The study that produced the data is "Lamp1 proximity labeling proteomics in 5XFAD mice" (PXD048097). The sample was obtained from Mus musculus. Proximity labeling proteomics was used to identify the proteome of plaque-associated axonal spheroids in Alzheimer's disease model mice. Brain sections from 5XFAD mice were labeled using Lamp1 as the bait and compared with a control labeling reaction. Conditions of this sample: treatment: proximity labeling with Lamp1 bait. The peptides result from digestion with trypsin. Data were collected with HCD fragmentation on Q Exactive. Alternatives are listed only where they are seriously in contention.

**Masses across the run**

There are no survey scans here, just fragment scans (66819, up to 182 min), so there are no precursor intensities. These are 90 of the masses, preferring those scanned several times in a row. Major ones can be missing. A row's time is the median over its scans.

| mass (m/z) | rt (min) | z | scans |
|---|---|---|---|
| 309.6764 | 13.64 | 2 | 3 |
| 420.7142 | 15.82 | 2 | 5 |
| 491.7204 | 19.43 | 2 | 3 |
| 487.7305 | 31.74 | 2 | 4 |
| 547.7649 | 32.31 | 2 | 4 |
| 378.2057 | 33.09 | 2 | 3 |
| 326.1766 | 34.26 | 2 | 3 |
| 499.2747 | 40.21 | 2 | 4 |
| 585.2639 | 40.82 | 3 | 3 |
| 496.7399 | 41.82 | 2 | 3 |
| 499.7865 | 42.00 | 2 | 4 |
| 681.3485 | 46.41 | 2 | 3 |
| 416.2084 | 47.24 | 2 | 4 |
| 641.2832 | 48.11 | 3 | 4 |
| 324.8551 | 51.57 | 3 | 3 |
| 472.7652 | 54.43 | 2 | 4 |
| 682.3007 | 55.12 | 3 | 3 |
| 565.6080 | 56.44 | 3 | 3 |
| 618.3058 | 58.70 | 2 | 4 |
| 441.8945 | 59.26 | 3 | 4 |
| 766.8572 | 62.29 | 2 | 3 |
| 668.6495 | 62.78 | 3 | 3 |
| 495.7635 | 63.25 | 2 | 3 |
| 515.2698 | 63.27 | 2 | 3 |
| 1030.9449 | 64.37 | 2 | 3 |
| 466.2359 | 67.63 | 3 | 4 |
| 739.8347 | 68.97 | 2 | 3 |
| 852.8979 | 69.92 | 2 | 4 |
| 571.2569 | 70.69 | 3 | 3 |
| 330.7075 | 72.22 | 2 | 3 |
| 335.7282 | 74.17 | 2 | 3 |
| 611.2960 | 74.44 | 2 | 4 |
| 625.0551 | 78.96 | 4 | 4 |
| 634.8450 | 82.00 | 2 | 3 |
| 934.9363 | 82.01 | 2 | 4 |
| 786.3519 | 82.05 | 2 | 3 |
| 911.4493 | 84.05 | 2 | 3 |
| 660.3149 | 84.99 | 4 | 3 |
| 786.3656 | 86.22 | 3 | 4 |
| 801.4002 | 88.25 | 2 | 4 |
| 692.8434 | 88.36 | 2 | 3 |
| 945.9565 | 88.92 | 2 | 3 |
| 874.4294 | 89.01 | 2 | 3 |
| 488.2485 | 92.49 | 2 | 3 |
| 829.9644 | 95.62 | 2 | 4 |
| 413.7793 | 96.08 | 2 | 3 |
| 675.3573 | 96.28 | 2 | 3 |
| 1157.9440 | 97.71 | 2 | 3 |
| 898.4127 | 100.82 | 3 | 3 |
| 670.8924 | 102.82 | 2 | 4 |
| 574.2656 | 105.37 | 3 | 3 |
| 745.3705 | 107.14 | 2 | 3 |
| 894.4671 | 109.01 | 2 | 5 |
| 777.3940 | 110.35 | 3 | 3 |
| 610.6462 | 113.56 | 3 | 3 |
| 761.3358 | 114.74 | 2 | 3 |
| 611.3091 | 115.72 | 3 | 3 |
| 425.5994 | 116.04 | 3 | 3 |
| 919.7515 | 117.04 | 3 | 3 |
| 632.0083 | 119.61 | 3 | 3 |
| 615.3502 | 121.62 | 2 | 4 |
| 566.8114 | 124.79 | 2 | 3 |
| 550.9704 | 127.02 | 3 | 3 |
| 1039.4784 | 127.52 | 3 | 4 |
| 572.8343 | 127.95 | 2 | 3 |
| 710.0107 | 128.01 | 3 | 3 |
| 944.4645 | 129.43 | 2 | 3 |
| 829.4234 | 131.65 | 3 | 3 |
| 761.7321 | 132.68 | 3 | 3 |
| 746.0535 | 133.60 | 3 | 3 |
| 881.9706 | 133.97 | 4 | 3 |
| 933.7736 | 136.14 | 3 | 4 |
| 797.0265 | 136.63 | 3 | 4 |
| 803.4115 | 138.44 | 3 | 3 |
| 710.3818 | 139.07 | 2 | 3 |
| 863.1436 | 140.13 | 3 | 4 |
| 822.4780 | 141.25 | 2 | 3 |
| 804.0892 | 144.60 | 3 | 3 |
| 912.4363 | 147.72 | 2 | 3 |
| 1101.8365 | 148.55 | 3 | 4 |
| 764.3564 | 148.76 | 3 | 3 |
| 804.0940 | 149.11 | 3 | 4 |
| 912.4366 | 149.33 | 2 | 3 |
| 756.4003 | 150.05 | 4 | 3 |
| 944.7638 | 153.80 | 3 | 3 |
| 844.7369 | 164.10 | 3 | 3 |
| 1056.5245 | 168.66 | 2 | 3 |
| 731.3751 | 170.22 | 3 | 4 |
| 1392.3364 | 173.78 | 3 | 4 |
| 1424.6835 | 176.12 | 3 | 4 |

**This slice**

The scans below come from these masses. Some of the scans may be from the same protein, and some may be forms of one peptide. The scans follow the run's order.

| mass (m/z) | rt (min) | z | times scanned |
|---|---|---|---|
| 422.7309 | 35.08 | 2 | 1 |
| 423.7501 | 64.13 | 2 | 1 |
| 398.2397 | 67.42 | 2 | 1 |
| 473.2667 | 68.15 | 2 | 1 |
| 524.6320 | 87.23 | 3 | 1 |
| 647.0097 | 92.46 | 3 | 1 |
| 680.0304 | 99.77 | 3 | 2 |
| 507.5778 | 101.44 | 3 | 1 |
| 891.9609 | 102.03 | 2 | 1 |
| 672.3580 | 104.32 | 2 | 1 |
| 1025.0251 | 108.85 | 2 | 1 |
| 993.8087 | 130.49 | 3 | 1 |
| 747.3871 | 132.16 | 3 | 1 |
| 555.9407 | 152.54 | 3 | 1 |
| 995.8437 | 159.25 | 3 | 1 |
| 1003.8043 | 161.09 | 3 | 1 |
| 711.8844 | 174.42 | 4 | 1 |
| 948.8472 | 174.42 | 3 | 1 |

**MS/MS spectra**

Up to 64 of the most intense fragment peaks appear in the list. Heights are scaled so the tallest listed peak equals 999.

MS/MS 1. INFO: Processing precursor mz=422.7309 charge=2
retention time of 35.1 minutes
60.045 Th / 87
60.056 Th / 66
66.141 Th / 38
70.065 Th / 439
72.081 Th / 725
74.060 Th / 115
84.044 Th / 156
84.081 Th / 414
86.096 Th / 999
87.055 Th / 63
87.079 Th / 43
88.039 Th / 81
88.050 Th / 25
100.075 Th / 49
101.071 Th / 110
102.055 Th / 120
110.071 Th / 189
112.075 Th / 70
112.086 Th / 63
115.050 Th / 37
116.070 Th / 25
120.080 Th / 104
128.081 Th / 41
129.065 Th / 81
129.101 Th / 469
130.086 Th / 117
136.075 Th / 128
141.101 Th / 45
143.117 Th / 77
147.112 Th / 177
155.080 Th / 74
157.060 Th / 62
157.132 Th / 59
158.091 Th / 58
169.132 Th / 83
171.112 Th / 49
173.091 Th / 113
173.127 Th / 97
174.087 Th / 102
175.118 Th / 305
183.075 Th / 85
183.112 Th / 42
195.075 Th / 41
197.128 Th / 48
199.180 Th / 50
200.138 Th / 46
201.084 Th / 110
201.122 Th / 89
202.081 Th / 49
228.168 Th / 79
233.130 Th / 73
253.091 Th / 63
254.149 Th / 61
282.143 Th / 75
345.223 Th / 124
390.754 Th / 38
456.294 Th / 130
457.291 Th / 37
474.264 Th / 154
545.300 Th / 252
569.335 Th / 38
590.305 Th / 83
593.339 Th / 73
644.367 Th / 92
Explained peaks:
175.118 y1
345.223 y3
474.264 y4
545.300 y5
644.367 y6
201.084 b2
158.091 y1-17
183.075 b2-18
282.143 b3-18
102.055 a1
173.091 a2
72.081 V immonium
84.044 E-18 immonium
112.086 R-17 immonium
ID: EAVAEAVR
Est. probability: 0.99

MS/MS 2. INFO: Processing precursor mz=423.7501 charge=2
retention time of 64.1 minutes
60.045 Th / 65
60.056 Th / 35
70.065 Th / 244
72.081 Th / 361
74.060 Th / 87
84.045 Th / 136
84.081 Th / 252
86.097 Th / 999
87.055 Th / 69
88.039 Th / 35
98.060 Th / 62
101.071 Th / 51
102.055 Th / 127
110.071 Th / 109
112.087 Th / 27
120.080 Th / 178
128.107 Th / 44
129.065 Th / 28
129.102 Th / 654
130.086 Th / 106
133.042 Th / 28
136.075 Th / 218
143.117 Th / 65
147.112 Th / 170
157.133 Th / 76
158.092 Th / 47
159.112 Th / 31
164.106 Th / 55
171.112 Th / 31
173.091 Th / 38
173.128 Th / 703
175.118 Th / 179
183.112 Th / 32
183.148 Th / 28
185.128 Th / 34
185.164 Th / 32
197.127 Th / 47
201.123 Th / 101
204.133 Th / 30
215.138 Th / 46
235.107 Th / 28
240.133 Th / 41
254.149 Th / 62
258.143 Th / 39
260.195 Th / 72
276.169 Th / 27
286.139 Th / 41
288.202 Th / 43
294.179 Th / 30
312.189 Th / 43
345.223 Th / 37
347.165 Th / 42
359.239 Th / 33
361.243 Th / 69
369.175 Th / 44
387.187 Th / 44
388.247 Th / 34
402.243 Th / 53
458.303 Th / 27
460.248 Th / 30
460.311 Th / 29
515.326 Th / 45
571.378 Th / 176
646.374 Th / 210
Explained peaks:
147.112 y1
260.195 y2
361.243 y3
460.311 y4
646.374 y6
201.123 b2
258.143 b3
387.187 b4
129.102 y1-18
130.086 y1-17
183.112 b2-18
240.133 b3-18
369.175 b4-18
60.045 a1
173.128 a2
143.117 int. IG-28
171.112 int. IG
197.127 int. TL-18
215.138 int. TL
286.139 int. GEV
72.081 V immonium
74.060 T immonium
84.045 E-18 immonium
84.081 K-17 immonium
86.097 L/I immonium
102.055 E immonium
ID: SIGEVTLK
Est. probability: 0.99

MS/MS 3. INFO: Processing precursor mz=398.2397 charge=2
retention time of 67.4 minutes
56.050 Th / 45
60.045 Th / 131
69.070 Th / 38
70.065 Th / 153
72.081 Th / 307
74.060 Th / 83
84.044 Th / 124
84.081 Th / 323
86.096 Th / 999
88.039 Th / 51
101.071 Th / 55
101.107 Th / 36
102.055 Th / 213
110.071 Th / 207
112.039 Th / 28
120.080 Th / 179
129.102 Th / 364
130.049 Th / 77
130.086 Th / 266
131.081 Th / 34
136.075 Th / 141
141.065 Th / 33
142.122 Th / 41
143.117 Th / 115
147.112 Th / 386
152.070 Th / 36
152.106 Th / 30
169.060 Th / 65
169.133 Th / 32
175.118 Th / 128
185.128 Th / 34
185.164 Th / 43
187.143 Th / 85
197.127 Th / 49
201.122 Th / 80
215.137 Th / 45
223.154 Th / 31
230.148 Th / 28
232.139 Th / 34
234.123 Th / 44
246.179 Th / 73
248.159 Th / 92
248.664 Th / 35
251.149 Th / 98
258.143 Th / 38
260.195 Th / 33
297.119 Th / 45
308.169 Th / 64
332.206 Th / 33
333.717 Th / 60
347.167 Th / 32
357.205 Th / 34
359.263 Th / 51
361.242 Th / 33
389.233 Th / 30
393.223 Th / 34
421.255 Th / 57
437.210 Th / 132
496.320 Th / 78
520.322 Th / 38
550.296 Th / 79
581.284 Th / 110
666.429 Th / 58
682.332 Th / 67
Explained peaks:
147.112 y1
246.179 y2
359.263 y3
496.320 y4
248.664 y4^2
666.429 y6
333.717 y6^2
437.210 b4
550.296 b5
129.102 y1-18
130.086 y1-17
102.055 a1
215.137 a2
389.233 precursor-18^2
223.154 int. HL-28
251.149 int. HL
308.169 int. IGH
421.255 int. IGHL
72.081 V immonium
84.044 E-18 immonium
84.081 K-17 immonium
86.096 L/I immonium
101.107 K immonium
110.071 H immonium
ID: EIGHLVK
Est. probability: 0.99

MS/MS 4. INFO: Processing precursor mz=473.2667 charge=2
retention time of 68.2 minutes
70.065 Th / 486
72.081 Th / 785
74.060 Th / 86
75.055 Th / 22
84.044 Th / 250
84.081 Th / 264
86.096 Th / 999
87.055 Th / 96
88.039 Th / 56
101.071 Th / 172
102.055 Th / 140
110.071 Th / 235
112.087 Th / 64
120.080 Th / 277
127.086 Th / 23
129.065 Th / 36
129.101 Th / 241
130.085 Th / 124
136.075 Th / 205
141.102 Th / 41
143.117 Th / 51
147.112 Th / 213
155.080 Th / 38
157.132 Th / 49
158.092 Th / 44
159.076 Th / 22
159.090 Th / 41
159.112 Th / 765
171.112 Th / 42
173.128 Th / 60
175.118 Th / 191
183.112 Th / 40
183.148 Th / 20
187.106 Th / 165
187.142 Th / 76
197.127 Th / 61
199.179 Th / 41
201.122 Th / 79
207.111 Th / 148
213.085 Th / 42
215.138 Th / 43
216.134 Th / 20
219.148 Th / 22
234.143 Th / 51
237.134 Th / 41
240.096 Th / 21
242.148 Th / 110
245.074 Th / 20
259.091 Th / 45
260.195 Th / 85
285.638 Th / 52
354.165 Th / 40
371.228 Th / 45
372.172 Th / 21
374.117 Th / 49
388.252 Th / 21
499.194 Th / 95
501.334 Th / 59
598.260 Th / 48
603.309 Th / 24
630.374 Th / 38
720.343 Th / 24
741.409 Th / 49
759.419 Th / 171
Explained peaks:
147.112 y1
260.195 y2
388.252 y3
501.334 y4
630.374 y5
759.419 y6
187.106 b2
129.101 y1-18
130.085 y1-17
371.228 y3-17
741.409 y6-18
159.112 a2
242.148 int. LQ
259.091 int. EE
354.165 int. EEL-18
372.172 int. EEL
72.081 V immonium
84.044 E-18 immonium
84.081 K-17 immonium
86.096 L/I immonium
101.071 Q immonium
102.055 E immonium
ID: SVEELQLK
Est. probability: 0.99

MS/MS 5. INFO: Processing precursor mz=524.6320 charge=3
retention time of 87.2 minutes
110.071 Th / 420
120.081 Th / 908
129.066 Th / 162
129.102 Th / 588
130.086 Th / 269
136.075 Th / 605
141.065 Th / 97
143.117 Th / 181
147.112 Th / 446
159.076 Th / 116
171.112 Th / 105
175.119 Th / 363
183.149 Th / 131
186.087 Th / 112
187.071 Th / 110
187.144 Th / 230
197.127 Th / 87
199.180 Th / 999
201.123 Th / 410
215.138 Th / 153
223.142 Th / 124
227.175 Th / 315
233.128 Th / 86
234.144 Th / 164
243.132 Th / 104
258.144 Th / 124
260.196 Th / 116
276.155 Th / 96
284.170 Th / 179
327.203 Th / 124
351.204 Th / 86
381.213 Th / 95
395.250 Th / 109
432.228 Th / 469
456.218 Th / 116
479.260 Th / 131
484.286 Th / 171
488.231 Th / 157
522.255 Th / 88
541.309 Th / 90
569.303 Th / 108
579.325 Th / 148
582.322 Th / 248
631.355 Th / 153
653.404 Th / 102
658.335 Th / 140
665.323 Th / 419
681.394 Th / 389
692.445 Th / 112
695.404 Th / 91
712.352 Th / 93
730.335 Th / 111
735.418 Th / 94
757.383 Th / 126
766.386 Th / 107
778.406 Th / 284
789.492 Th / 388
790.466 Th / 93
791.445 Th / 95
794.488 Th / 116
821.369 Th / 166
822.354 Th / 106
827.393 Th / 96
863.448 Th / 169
Explained peaks:
147.112 y1
351.204 y3
479.260 y5
665.323 y7
778.406 y8
197.127 b2
582.322 b5
681.394 b6
129.102 y1-18
130.086 y1-17
186.087 int. GAG
327.203 int. NVL
695.404 int. PK[+14.0157]ENVL
120.081 F immonium
ID: VPK[+14.0157]ENVLIGEGAGFK
Est. probability: 0.75
Next best: VPKE[+14.0157]NVLIGEGAGFK, 0.15
Localization is not certain.

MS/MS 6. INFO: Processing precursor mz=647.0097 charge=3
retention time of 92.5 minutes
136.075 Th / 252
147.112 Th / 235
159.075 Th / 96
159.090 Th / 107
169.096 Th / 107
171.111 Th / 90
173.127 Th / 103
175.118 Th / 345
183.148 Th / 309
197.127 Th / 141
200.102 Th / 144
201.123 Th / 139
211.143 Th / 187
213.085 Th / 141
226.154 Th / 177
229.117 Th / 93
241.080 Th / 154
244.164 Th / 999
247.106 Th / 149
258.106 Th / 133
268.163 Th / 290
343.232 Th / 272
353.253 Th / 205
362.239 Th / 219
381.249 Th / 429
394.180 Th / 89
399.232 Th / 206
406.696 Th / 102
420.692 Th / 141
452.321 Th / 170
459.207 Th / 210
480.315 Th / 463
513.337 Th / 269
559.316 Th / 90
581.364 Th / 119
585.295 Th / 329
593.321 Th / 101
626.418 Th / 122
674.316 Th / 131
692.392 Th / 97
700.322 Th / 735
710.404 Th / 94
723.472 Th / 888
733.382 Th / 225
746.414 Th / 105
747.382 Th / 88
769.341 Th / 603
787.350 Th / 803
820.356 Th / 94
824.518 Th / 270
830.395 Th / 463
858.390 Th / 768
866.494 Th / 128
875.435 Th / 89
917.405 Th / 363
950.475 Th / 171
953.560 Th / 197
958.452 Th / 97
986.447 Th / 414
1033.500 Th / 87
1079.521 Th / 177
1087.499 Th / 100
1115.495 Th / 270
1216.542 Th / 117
Explained peaks:
147.112 y1
244.164 y2
343.232 y3
513.337 y5
626.418 y6
723.472 y7
362.239 y7^2
824.518 y8
953.560 y9
399.232 b3
585.295 b5
700.322 b6
787.350 b7
394.180 b7^2
858.390 b8
986.447 b9
1115.495 b10
1216.542 b11
226.154 y2-18
733.382 y14-18^2
769.341 b7-18
420.692 b8-18^2
830.395 a8
958.452 a9
1087.499 a10
159.075 int. SA
171.111 int. IG
183.148 int. PI-28
197.127 int. VP
200.102 int. AQ
211.143 int. PI
258.106 int. QE
268.163 int. PIG
381.249 int. PIGL
480.315 int. PIGLV
ID: RLEGEDSAQETPIGLVPK
Est. probability: 0.99

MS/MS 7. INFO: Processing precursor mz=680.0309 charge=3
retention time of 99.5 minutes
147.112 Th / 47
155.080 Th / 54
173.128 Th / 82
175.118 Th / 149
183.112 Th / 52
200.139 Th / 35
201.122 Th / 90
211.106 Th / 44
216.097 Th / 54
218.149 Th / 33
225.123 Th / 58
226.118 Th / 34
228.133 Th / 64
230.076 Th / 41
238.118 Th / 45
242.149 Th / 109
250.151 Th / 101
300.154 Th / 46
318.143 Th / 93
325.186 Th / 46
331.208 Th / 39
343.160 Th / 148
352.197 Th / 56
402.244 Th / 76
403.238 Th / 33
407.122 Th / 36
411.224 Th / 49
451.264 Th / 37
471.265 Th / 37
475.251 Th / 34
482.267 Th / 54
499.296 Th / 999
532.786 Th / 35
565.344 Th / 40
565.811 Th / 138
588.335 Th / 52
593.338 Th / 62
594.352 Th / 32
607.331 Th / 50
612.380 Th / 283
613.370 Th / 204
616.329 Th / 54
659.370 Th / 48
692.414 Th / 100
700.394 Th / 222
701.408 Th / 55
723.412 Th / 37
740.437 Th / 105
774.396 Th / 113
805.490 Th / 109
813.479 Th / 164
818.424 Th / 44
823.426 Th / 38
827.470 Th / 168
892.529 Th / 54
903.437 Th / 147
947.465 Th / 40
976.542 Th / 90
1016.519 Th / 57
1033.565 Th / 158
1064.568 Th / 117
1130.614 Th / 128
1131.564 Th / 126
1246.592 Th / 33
Explained peaks:
175.118 y1
331.208 y3
402.244 y4
499.296 y5
250.151 y5^2
612.380 y6
740.437 y7
827.470 y8
242.149 b2
593.338 b5
805.490 b7
892.529 b8
1064.568 b10
532.786 b10^2
482.267 y5-17
723.412 y7-17
225.123 b2-17
325.186 b3-18
565.344 a5
173.128 int. LS-28
183.112 int. LS-18
201.122 int. LS
216.097 int. SQ
226.118 int. PAG
228.133 int. AGV
352.197 int. TLH
407.122 int. SGDM[+15.9949]
451.264 int. TLHV
ID: IQTLHVLSGDM[+15.9949]SQLPAGVR
Est. probability: 0.99

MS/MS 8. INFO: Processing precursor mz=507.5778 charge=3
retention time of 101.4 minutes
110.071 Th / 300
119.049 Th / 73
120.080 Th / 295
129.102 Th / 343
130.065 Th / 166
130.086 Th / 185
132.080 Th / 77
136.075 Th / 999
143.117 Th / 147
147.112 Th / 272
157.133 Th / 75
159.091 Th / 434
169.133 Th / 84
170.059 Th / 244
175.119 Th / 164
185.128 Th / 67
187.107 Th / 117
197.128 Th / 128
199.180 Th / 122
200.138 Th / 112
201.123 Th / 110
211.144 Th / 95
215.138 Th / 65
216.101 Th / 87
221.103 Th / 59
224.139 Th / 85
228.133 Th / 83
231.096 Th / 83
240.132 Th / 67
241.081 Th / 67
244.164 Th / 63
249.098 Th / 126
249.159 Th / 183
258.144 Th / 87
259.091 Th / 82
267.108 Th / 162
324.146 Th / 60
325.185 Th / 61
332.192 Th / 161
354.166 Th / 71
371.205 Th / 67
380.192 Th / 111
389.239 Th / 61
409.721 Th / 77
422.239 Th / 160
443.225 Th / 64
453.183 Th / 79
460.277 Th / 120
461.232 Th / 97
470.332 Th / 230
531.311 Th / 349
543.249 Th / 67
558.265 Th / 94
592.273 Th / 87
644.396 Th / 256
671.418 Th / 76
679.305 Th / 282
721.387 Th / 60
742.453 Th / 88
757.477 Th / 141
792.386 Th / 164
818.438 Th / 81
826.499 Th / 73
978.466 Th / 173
Explained peaks:
147.112 y1
332.192 y3
461.232 y4
592.273 y5
679.305 y6
792.386 y7
978.466 y8
558.265 y9^2
543.249 b4
129.102 y1-18
130.086 y1-17
258.144 y2-17
443.225 y4-18
249.159 a2
380.192 int. LEH
453.183 int. EHW
110.071 H immonium
136.075 Y immonium
159.091 W immonium
ID: YLEHWLSMEGQK
Est. probability: 0.99

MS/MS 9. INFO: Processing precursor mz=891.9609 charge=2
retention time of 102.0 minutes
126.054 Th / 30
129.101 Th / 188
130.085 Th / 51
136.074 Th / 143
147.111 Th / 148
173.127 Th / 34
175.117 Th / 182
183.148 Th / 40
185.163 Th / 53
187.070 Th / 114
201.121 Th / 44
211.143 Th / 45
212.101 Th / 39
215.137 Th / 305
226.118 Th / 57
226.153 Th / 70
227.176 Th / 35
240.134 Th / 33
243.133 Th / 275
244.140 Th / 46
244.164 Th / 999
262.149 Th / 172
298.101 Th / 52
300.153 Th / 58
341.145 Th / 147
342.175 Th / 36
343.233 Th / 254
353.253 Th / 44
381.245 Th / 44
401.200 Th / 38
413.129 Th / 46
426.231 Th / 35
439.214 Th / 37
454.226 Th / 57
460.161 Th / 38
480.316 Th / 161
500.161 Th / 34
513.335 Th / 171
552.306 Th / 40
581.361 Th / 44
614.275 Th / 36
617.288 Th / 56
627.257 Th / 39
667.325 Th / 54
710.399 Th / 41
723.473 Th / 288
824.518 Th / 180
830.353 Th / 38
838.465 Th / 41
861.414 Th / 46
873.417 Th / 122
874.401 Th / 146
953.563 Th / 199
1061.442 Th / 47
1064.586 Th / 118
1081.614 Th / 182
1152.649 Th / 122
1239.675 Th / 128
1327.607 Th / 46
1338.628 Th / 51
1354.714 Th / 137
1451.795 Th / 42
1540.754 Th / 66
Relative to scan 6, this peptide measures about 156.10 Da lighter. The peaks in common include that scan's y1, y2, y3, y5, y7, y8 and y9. Moved by the same mass: that scan's b3 to 243.133 (b2 here), b9 to 830.353 (b8 here).
Explained peaks:
147.111 y1
244.164 y2
343.233 y3
513.335 y5
723.473 y7
824.518 y8
953.563 y9
1081.614 y10
1152.649 y11
1239.675 y12
1354.714 y13
1540.754 y15
243.133 b2
300.153 b3
830.353 b8
1327.607 b13
129.101 y1-18
130.085 y1-17
226.153 y2-18
1064.586 y10-17
215.137 a2
183.148 int. PI-28
187.070 int. EG
211.143 int. PI
381.245 int. PIGL
480.316 int. PIGLV
ID: LEGEDSAQETPIGLVPK
Est. probability: 0.99

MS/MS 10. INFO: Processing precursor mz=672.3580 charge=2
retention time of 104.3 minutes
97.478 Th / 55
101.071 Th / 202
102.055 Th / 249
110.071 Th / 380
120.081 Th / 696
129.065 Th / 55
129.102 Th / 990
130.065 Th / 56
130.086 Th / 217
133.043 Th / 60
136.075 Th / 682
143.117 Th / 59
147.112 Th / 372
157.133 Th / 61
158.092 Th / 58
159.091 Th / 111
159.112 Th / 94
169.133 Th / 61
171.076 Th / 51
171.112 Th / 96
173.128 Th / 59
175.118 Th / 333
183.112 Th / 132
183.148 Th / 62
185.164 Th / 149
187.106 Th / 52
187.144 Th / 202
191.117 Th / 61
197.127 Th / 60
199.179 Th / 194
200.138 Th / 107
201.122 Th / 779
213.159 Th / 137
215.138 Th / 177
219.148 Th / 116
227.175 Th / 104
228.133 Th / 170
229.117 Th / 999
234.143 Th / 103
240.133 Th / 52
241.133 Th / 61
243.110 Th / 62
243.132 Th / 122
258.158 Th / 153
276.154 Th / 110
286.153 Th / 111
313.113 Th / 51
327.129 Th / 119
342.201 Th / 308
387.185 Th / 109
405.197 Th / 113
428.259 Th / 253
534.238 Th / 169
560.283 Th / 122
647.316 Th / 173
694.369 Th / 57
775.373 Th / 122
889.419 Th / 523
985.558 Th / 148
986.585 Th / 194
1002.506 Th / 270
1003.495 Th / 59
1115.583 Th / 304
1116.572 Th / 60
Explained peaks:
147.112 y1
276.154 y2
405.197 y3
534.238 y4
647.316 y5
775.373 y6
889.419 y7
1002.506 y8
1115.583 y9
229.117 b2
342.201 b3
129.102 y1-18
130.086 y1-17
387.185 y3-18
201.122 a2
101.071 Q immonium
102.055 E immonium
ID: VELLNQLEEEK
Est. probability: 0.99

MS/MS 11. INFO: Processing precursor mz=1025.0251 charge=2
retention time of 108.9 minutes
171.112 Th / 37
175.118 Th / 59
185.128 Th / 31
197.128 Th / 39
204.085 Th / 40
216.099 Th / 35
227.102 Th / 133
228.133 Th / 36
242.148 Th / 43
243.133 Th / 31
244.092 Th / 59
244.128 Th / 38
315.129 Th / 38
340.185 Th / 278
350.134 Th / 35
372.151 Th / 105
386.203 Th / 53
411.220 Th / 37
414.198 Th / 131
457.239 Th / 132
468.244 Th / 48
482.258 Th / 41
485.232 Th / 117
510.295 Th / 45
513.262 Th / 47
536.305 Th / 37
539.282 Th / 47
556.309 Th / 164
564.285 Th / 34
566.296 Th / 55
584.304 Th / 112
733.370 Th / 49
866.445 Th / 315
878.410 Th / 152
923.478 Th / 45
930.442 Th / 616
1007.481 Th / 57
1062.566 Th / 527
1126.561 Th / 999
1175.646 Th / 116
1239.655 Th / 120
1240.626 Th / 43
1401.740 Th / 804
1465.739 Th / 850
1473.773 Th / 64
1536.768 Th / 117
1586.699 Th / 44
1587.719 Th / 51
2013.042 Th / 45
Explained peaks:
175.118 y1
930.442 y10
1126.561 y12
1239.655 y13
1465.739 y15
733.370 y15^2
1536.768 y16
171.112 b2
513.262 b6
584.304 b7
923.478 b10
866.445 y10-64
1062.566 y12-64
1175.646 y13-64
1401.740 y15-64
556.309 a7
197.128 int. PV
216.099 int. TGG
227.102 int. PE
243.133 int. EL
244.092 int. N[+0.9840]GA
315.129 int. N[+0.9840]GAA
340.185 int. PEL
411.220 int. APEL
536.305 int. PELPV
ID: GIVN[+0.9840]GAAPELPVPTGGPM[+15.9949]AGAR
Est. probability: 0.85

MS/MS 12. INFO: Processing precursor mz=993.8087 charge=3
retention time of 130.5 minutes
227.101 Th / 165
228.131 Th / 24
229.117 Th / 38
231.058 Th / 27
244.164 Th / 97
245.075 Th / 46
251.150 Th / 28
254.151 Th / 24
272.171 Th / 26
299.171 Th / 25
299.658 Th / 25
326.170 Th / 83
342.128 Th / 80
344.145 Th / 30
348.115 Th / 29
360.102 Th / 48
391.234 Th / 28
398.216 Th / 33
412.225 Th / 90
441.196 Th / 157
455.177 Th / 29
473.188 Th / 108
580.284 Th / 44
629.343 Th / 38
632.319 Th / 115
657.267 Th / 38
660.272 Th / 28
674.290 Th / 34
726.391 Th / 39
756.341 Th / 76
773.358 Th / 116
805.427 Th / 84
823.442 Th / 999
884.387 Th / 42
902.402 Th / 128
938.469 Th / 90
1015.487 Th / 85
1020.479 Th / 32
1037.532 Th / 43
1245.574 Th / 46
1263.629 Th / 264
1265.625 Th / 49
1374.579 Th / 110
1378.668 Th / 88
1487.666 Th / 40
Explained peaks:
244.164 y2
391.234 y3
629.343 y5
726.391 y6
823.442 y7
412.225 y7^2
938.469 y8
1037.532 y9
1263.629 y11
632.319 y11^2
1378.668 y12
299.171 b3
674.290 b6
773.358 b7
902.402 b8
1015.487 b9
1374.579 b12
1487.666 b13
805.427 y7-18
657.267 b6-17
756.341 b7-17
884.387 b8-18
227.101 int. PE
229.117 int. VE
231.058 int. DD
245.075 int. DE
326.170 int. LDP
342.128 int. DPE
344.145 int. LDD
360.102 int. DDE
441.196 int. DPEV
473.188 int. ELDD
580.284 int. PPHTF
ID: IGQM[+15.9949]NNVELDDELLDPEVDPPHTFPK picked at isotope +1
Est. probability: 0.99

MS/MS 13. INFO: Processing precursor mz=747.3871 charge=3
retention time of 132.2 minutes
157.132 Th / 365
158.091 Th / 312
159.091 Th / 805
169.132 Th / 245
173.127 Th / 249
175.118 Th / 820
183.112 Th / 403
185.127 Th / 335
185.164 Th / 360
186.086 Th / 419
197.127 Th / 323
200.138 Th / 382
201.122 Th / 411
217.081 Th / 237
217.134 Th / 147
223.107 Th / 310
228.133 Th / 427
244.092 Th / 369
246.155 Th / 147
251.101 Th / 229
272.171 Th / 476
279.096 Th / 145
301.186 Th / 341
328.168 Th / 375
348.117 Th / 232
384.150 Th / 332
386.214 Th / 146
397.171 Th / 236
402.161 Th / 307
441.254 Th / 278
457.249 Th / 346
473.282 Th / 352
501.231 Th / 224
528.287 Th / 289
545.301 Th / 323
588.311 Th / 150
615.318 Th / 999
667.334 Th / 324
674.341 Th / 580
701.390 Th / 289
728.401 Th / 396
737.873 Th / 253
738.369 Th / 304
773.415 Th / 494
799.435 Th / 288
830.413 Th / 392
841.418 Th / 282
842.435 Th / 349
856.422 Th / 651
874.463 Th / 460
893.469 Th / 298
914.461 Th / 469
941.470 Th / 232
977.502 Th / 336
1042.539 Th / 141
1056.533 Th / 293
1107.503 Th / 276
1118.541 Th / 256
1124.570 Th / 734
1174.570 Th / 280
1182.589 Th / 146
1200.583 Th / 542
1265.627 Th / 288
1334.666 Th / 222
Explained peaks:
175.118 y1
272.171 y2
386.214 y3
457.249 y4
528.287 y5
615.318 y6
728.401 y7
799.435 y8
914.461 y9
1200.583 y12
186.086 b2
402.161 b4
501.231 b5
941.470 b9
1182.589 y12-18
384.150 b4-18
158.091 a2
328.168 int. VPM
441.254 int. PMVL
ID: NASEVPMVLVGTQDAISAANPR
Est. probability: 0.90

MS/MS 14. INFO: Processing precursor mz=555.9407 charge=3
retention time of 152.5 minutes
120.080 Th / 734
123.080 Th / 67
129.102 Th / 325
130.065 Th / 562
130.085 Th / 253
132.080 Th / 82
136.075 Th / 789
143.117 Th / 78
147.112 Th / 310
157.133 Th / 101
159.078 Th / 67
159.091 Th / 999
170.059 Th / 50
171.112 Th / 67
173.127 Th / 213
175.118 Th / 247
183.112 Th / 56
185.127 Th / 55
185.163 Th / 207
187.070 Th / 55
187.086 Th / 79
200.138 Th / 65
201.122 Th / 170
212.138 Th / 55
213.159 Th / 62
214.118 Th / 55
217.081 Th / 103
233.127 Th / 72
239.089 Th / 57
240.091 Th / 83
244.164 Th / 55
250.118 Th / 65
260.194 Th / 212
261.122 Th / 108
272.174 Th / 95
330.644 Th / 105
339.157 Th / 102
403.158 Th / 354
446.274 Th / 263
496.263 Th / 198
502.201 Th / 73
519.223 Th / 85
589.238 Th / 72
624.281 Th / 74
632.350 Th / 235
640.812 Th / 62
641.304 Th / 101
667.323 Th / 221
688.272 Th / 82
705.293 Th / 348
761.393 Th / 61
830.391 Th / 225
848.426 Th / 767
Explained peaks:
147.112 y1
260.194 y2
446.274 y3
632.350 y4
761.393 y5
848.426 y6
519.223 b4
705.293 b5
129.102 y1-18
130.085 y1-17
212.138 b2-64
502.201 b4-17
641.304 b5-64
688.272 b5-17
403.158 int. SEW
589.238 int. SEWW
159.091 W immonium
ID: KM[+15.9949]ENWLSEWWLK
Est. probability: 0.99

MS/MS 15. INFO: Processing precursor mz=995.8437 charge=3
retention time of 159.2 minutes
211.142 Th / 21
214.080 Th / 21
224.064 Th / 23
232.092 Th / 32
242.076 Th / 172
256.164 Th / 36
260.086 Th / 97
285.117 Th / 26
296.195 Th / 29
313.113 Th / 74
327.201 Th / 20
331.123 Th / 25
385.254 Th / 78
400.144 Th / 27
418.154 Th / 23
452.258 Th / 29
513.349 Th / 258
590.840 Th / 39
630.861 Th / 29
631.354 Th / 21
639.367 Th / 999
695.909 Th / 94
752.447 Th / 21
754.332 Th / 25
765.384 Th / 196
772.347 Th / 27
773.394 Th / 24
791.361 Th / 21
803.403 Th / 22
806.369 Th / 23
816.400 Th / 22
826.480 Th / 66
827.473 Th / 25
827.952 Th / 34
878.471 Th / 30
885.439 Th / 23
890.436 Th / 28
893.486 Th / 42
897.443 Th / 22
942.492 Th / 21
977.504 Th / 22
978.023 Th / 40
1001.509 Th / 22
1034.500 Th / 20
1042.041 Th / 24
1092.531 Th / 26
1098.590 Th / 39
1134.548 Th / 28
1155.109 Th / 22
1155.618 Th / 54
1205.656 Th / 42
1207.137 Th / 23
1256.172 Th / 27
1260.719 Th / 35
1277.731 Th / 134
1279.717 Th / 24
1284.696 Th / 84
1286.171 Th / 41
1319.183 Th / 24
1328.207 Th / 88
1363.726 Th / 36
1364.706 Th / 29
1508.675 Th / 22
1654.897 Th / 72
Explained peaks:
385.254 y3
513.349 y4
826.480 y7
590.840 y10^2
1277.731 y11
639.367 y11^2
695.909 y12^2
752.447 y13^2
1654.897 y14
827.952 y14^2
1042.041 y18^2
1098.590 y19^2
1155.109 y20^2
1205.656 y21^2
1256.172 y22^2
1284.696 y23^2
1328.207 y24^2
1363.726 y25^2
260.086 b3
331.123 b4
418.154 b5
1260.719 y11-17
630.861 y11-17^2
1319.183 y24-18^2
242.076 b3-18
313.113 b4-18
400.144 b5-18
772.347 b9-18
885.439 b10-18
232.092 a3
211.142 int. LP
452.258 int. PPTR
1155.618 y20^2 13C
ID: DGSASGTTLLEALDC[+47.9847]ILPPTRPTDKPLR
Est. probability: 0.90

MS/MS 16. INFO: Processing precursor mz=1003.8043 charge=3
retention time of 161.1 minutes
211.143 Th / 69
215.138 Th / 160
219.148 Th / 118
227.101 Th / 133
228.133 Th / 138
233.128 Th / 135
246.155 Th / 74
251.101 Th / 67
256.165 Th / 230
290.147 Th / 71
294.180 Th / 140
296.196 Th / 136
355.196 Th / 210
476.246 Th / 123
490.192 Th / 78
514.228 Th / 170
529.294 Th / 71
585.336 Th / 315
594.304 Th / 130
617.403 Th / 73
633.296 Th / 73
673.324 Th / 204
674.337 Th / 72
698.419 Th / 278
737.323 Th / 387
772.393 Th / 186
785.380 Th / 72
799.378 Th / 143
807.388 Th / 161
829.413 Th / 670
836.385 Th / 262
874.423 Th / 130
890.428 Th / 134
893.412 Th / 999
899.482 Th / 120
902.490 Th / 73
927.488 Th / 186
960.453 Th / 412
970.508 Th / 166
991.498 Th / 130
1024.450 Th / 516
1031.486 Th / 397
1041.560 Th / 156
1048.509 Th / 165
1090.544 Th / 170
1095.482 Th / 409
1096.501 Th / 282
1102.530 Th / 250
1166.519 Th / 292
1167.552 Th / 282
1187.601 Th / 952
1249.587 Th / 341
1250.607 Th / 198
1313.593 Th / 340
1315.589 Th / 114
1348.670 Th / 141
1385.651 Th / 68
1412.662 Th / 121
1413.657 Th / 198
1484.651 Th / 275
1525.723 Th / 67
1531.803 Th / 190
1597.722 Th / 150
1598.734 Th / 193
Explained peaks:
246.155 y2
476.246 y4
737.323 y6
836.385 y7
893.412 y8
1024.450 y9
1095.482 y10
1166.519 y11
1313.593 y12
1412.662 y13
1525.723 y14
529.294 b5
807.388 b7
1484.651 b13
1597.722 b14
799.378 b14^2
673.324 y6-64
772.393 y7-64
829.413 y8-64
960.453 y9-64
1031.486 y10-64
1102.530 y11-64
1249.587 y12-64
1348.670 y13-64
290.147 int. FAA
490.192 int. VNM[+15.9949]E
1413.657 y13 13C
1598.734 b14 13C
ID: SKDVVDYSEENFAIVFAAMGVNM[+15.9949]ETAR
Est. probability: 0.99

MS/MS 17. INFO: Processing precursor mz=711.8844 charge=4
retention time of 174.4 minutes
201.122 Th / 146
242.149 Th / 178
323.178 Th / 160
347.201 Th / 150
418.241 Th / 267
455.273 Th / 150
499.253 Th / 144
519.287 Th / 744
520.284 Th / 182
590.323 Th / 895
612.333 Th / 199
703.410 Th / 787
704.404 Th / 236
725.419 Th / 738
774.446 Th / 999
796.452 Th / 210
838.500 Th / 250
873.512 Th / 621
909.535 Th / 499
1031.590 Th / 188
Explained peaks:
347.201 y3
418.241 y4
519.287 y5
590.323 y6
703.410 y7
774.446 y8
873.512 y9
1031.590 y11
499.253 b5
612.333 b6
725.419 b7
838.500 b8
909.535 b9
242.149 int. AVA
ID: IAAQDLLLAVATDFQNESAVALATAATR
Est. probability: 0.90

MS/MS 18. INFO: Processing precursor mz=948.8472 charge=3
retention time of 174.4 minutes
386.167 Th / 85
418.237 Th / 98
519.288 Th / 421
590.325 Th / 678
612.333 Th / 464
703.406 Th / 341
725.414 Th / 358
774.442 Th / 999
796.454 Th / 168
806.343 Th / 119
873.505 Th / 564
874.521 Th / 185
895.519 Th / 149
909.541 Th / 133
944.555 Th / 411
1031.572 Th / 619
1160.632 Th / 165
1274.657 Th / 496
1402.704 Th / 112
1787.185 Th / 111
The same neutral mass as scan 17, in a different charge state and at about the same time. The peaks in common include that scan's b9, y4, y5, y6, y7, y8, y9 and y11.
Explained peaks:
418.237 y4
519.288 y5
590.325 y6
703.406 y7
774.442 y8
873.505 y9
944.555 y10
1031.572 y11
1160.632 y12
1274.657 y13
1402.704 y14
612.333 b6
725.414 b7
909.541 b9
386.167 int. AAQD
ID: IAAQDLLLAVATDFQNESAVALATAATR
Est. probability: 0.90

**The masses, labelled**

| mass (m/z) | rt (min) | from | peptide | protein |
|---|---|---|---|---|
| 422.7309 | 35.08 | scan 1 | EAVAEAVR | Sars2 |
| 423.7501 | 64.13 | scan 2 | SIGEVTLK | Clip1 |
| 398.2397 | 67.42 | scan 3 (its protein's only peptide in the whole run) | EIGHLVK | Uncharacterized protein (Q3UPM0) (rests on one peptide) |
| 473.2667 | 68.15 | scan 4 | SVEELQLK | Clip1 |
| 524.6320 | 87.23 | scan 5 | VPK[+14.0157]ENVLIGEGAGFK (site uncertain) | Acadm |
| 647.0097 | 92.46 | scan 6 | RLEGEDSAQETPIGLVPK | Pck2 |
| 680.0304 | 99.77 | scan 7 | IQTLHVLSGDM[+15.9949]SQLPAGVR | Pck2 |
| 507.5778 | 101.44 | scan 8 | YLEHWLSMEGQK | Pck2 |
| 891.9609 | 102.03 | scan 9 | LEGEDSAQETPIGLVPK | Pck2 |
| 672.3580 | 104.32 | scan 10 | VELLNQLEEEK | Clip1 |
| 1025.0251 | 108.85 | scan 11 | GIVN[+0.9840]GAAPELPVPTGGPM[+15.9949]AGAR | Atp6v1b2 |
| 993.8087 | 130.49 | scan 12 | IGQM[+15.9949]NNVELDDELLDPEVDPPHTFPK picked at isotope +1 | Clcn7 |
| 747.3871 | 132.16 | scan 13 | NASEVPMVLVGTQDAISAANPR | Agap3 |
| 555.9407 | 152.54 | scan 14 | KM[+15.9949]ENWLSEWWLK | Crat |
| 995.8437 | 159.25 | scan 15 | DGSASGTTLLEALDC[+47.9847]ILPPTRPTDKPLR | Eef1a1 |
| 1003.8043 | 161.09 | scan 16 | SKDVVDYSEENFAIVFAAMGVNM[+15.9949]ETAR | Atp6v1b2 |
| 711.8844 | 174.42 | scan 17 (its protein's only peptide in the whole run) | IAAQDLLLAVATDFQNESAVALATAATR | Ipo9 (rests on one peptide) |
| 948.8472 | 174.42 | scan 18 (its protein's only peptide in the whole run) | IAAQDLLLAVATDFQNESAVALATAATR | Ipo9 (rests on one peptide) |

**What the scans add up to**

- Scans 2, 4 and 10: 3 peptides of CAP-Gly domain-containing linker protein 1 (Clip1, Q922J3). These scans cover residues 424-434, 910-917 and 931-938 of its 1391 residues.
- Scans 6, 7, 8 and 9: 4 peptides of Phosphoenolpyruvate carboxykinase [GTP], mitochondrial (Pck2, Q8BH04). These scans cover residues 27-45, 511-522 and 561-578 of its 640 residues.
- Scans 11 and 16: 2 peptides of V-type proton ATPase subunit B, brain isoform (Atp6v1b2, P62814). These scans cover residues 8-29 and 216-242 of its 511 residues.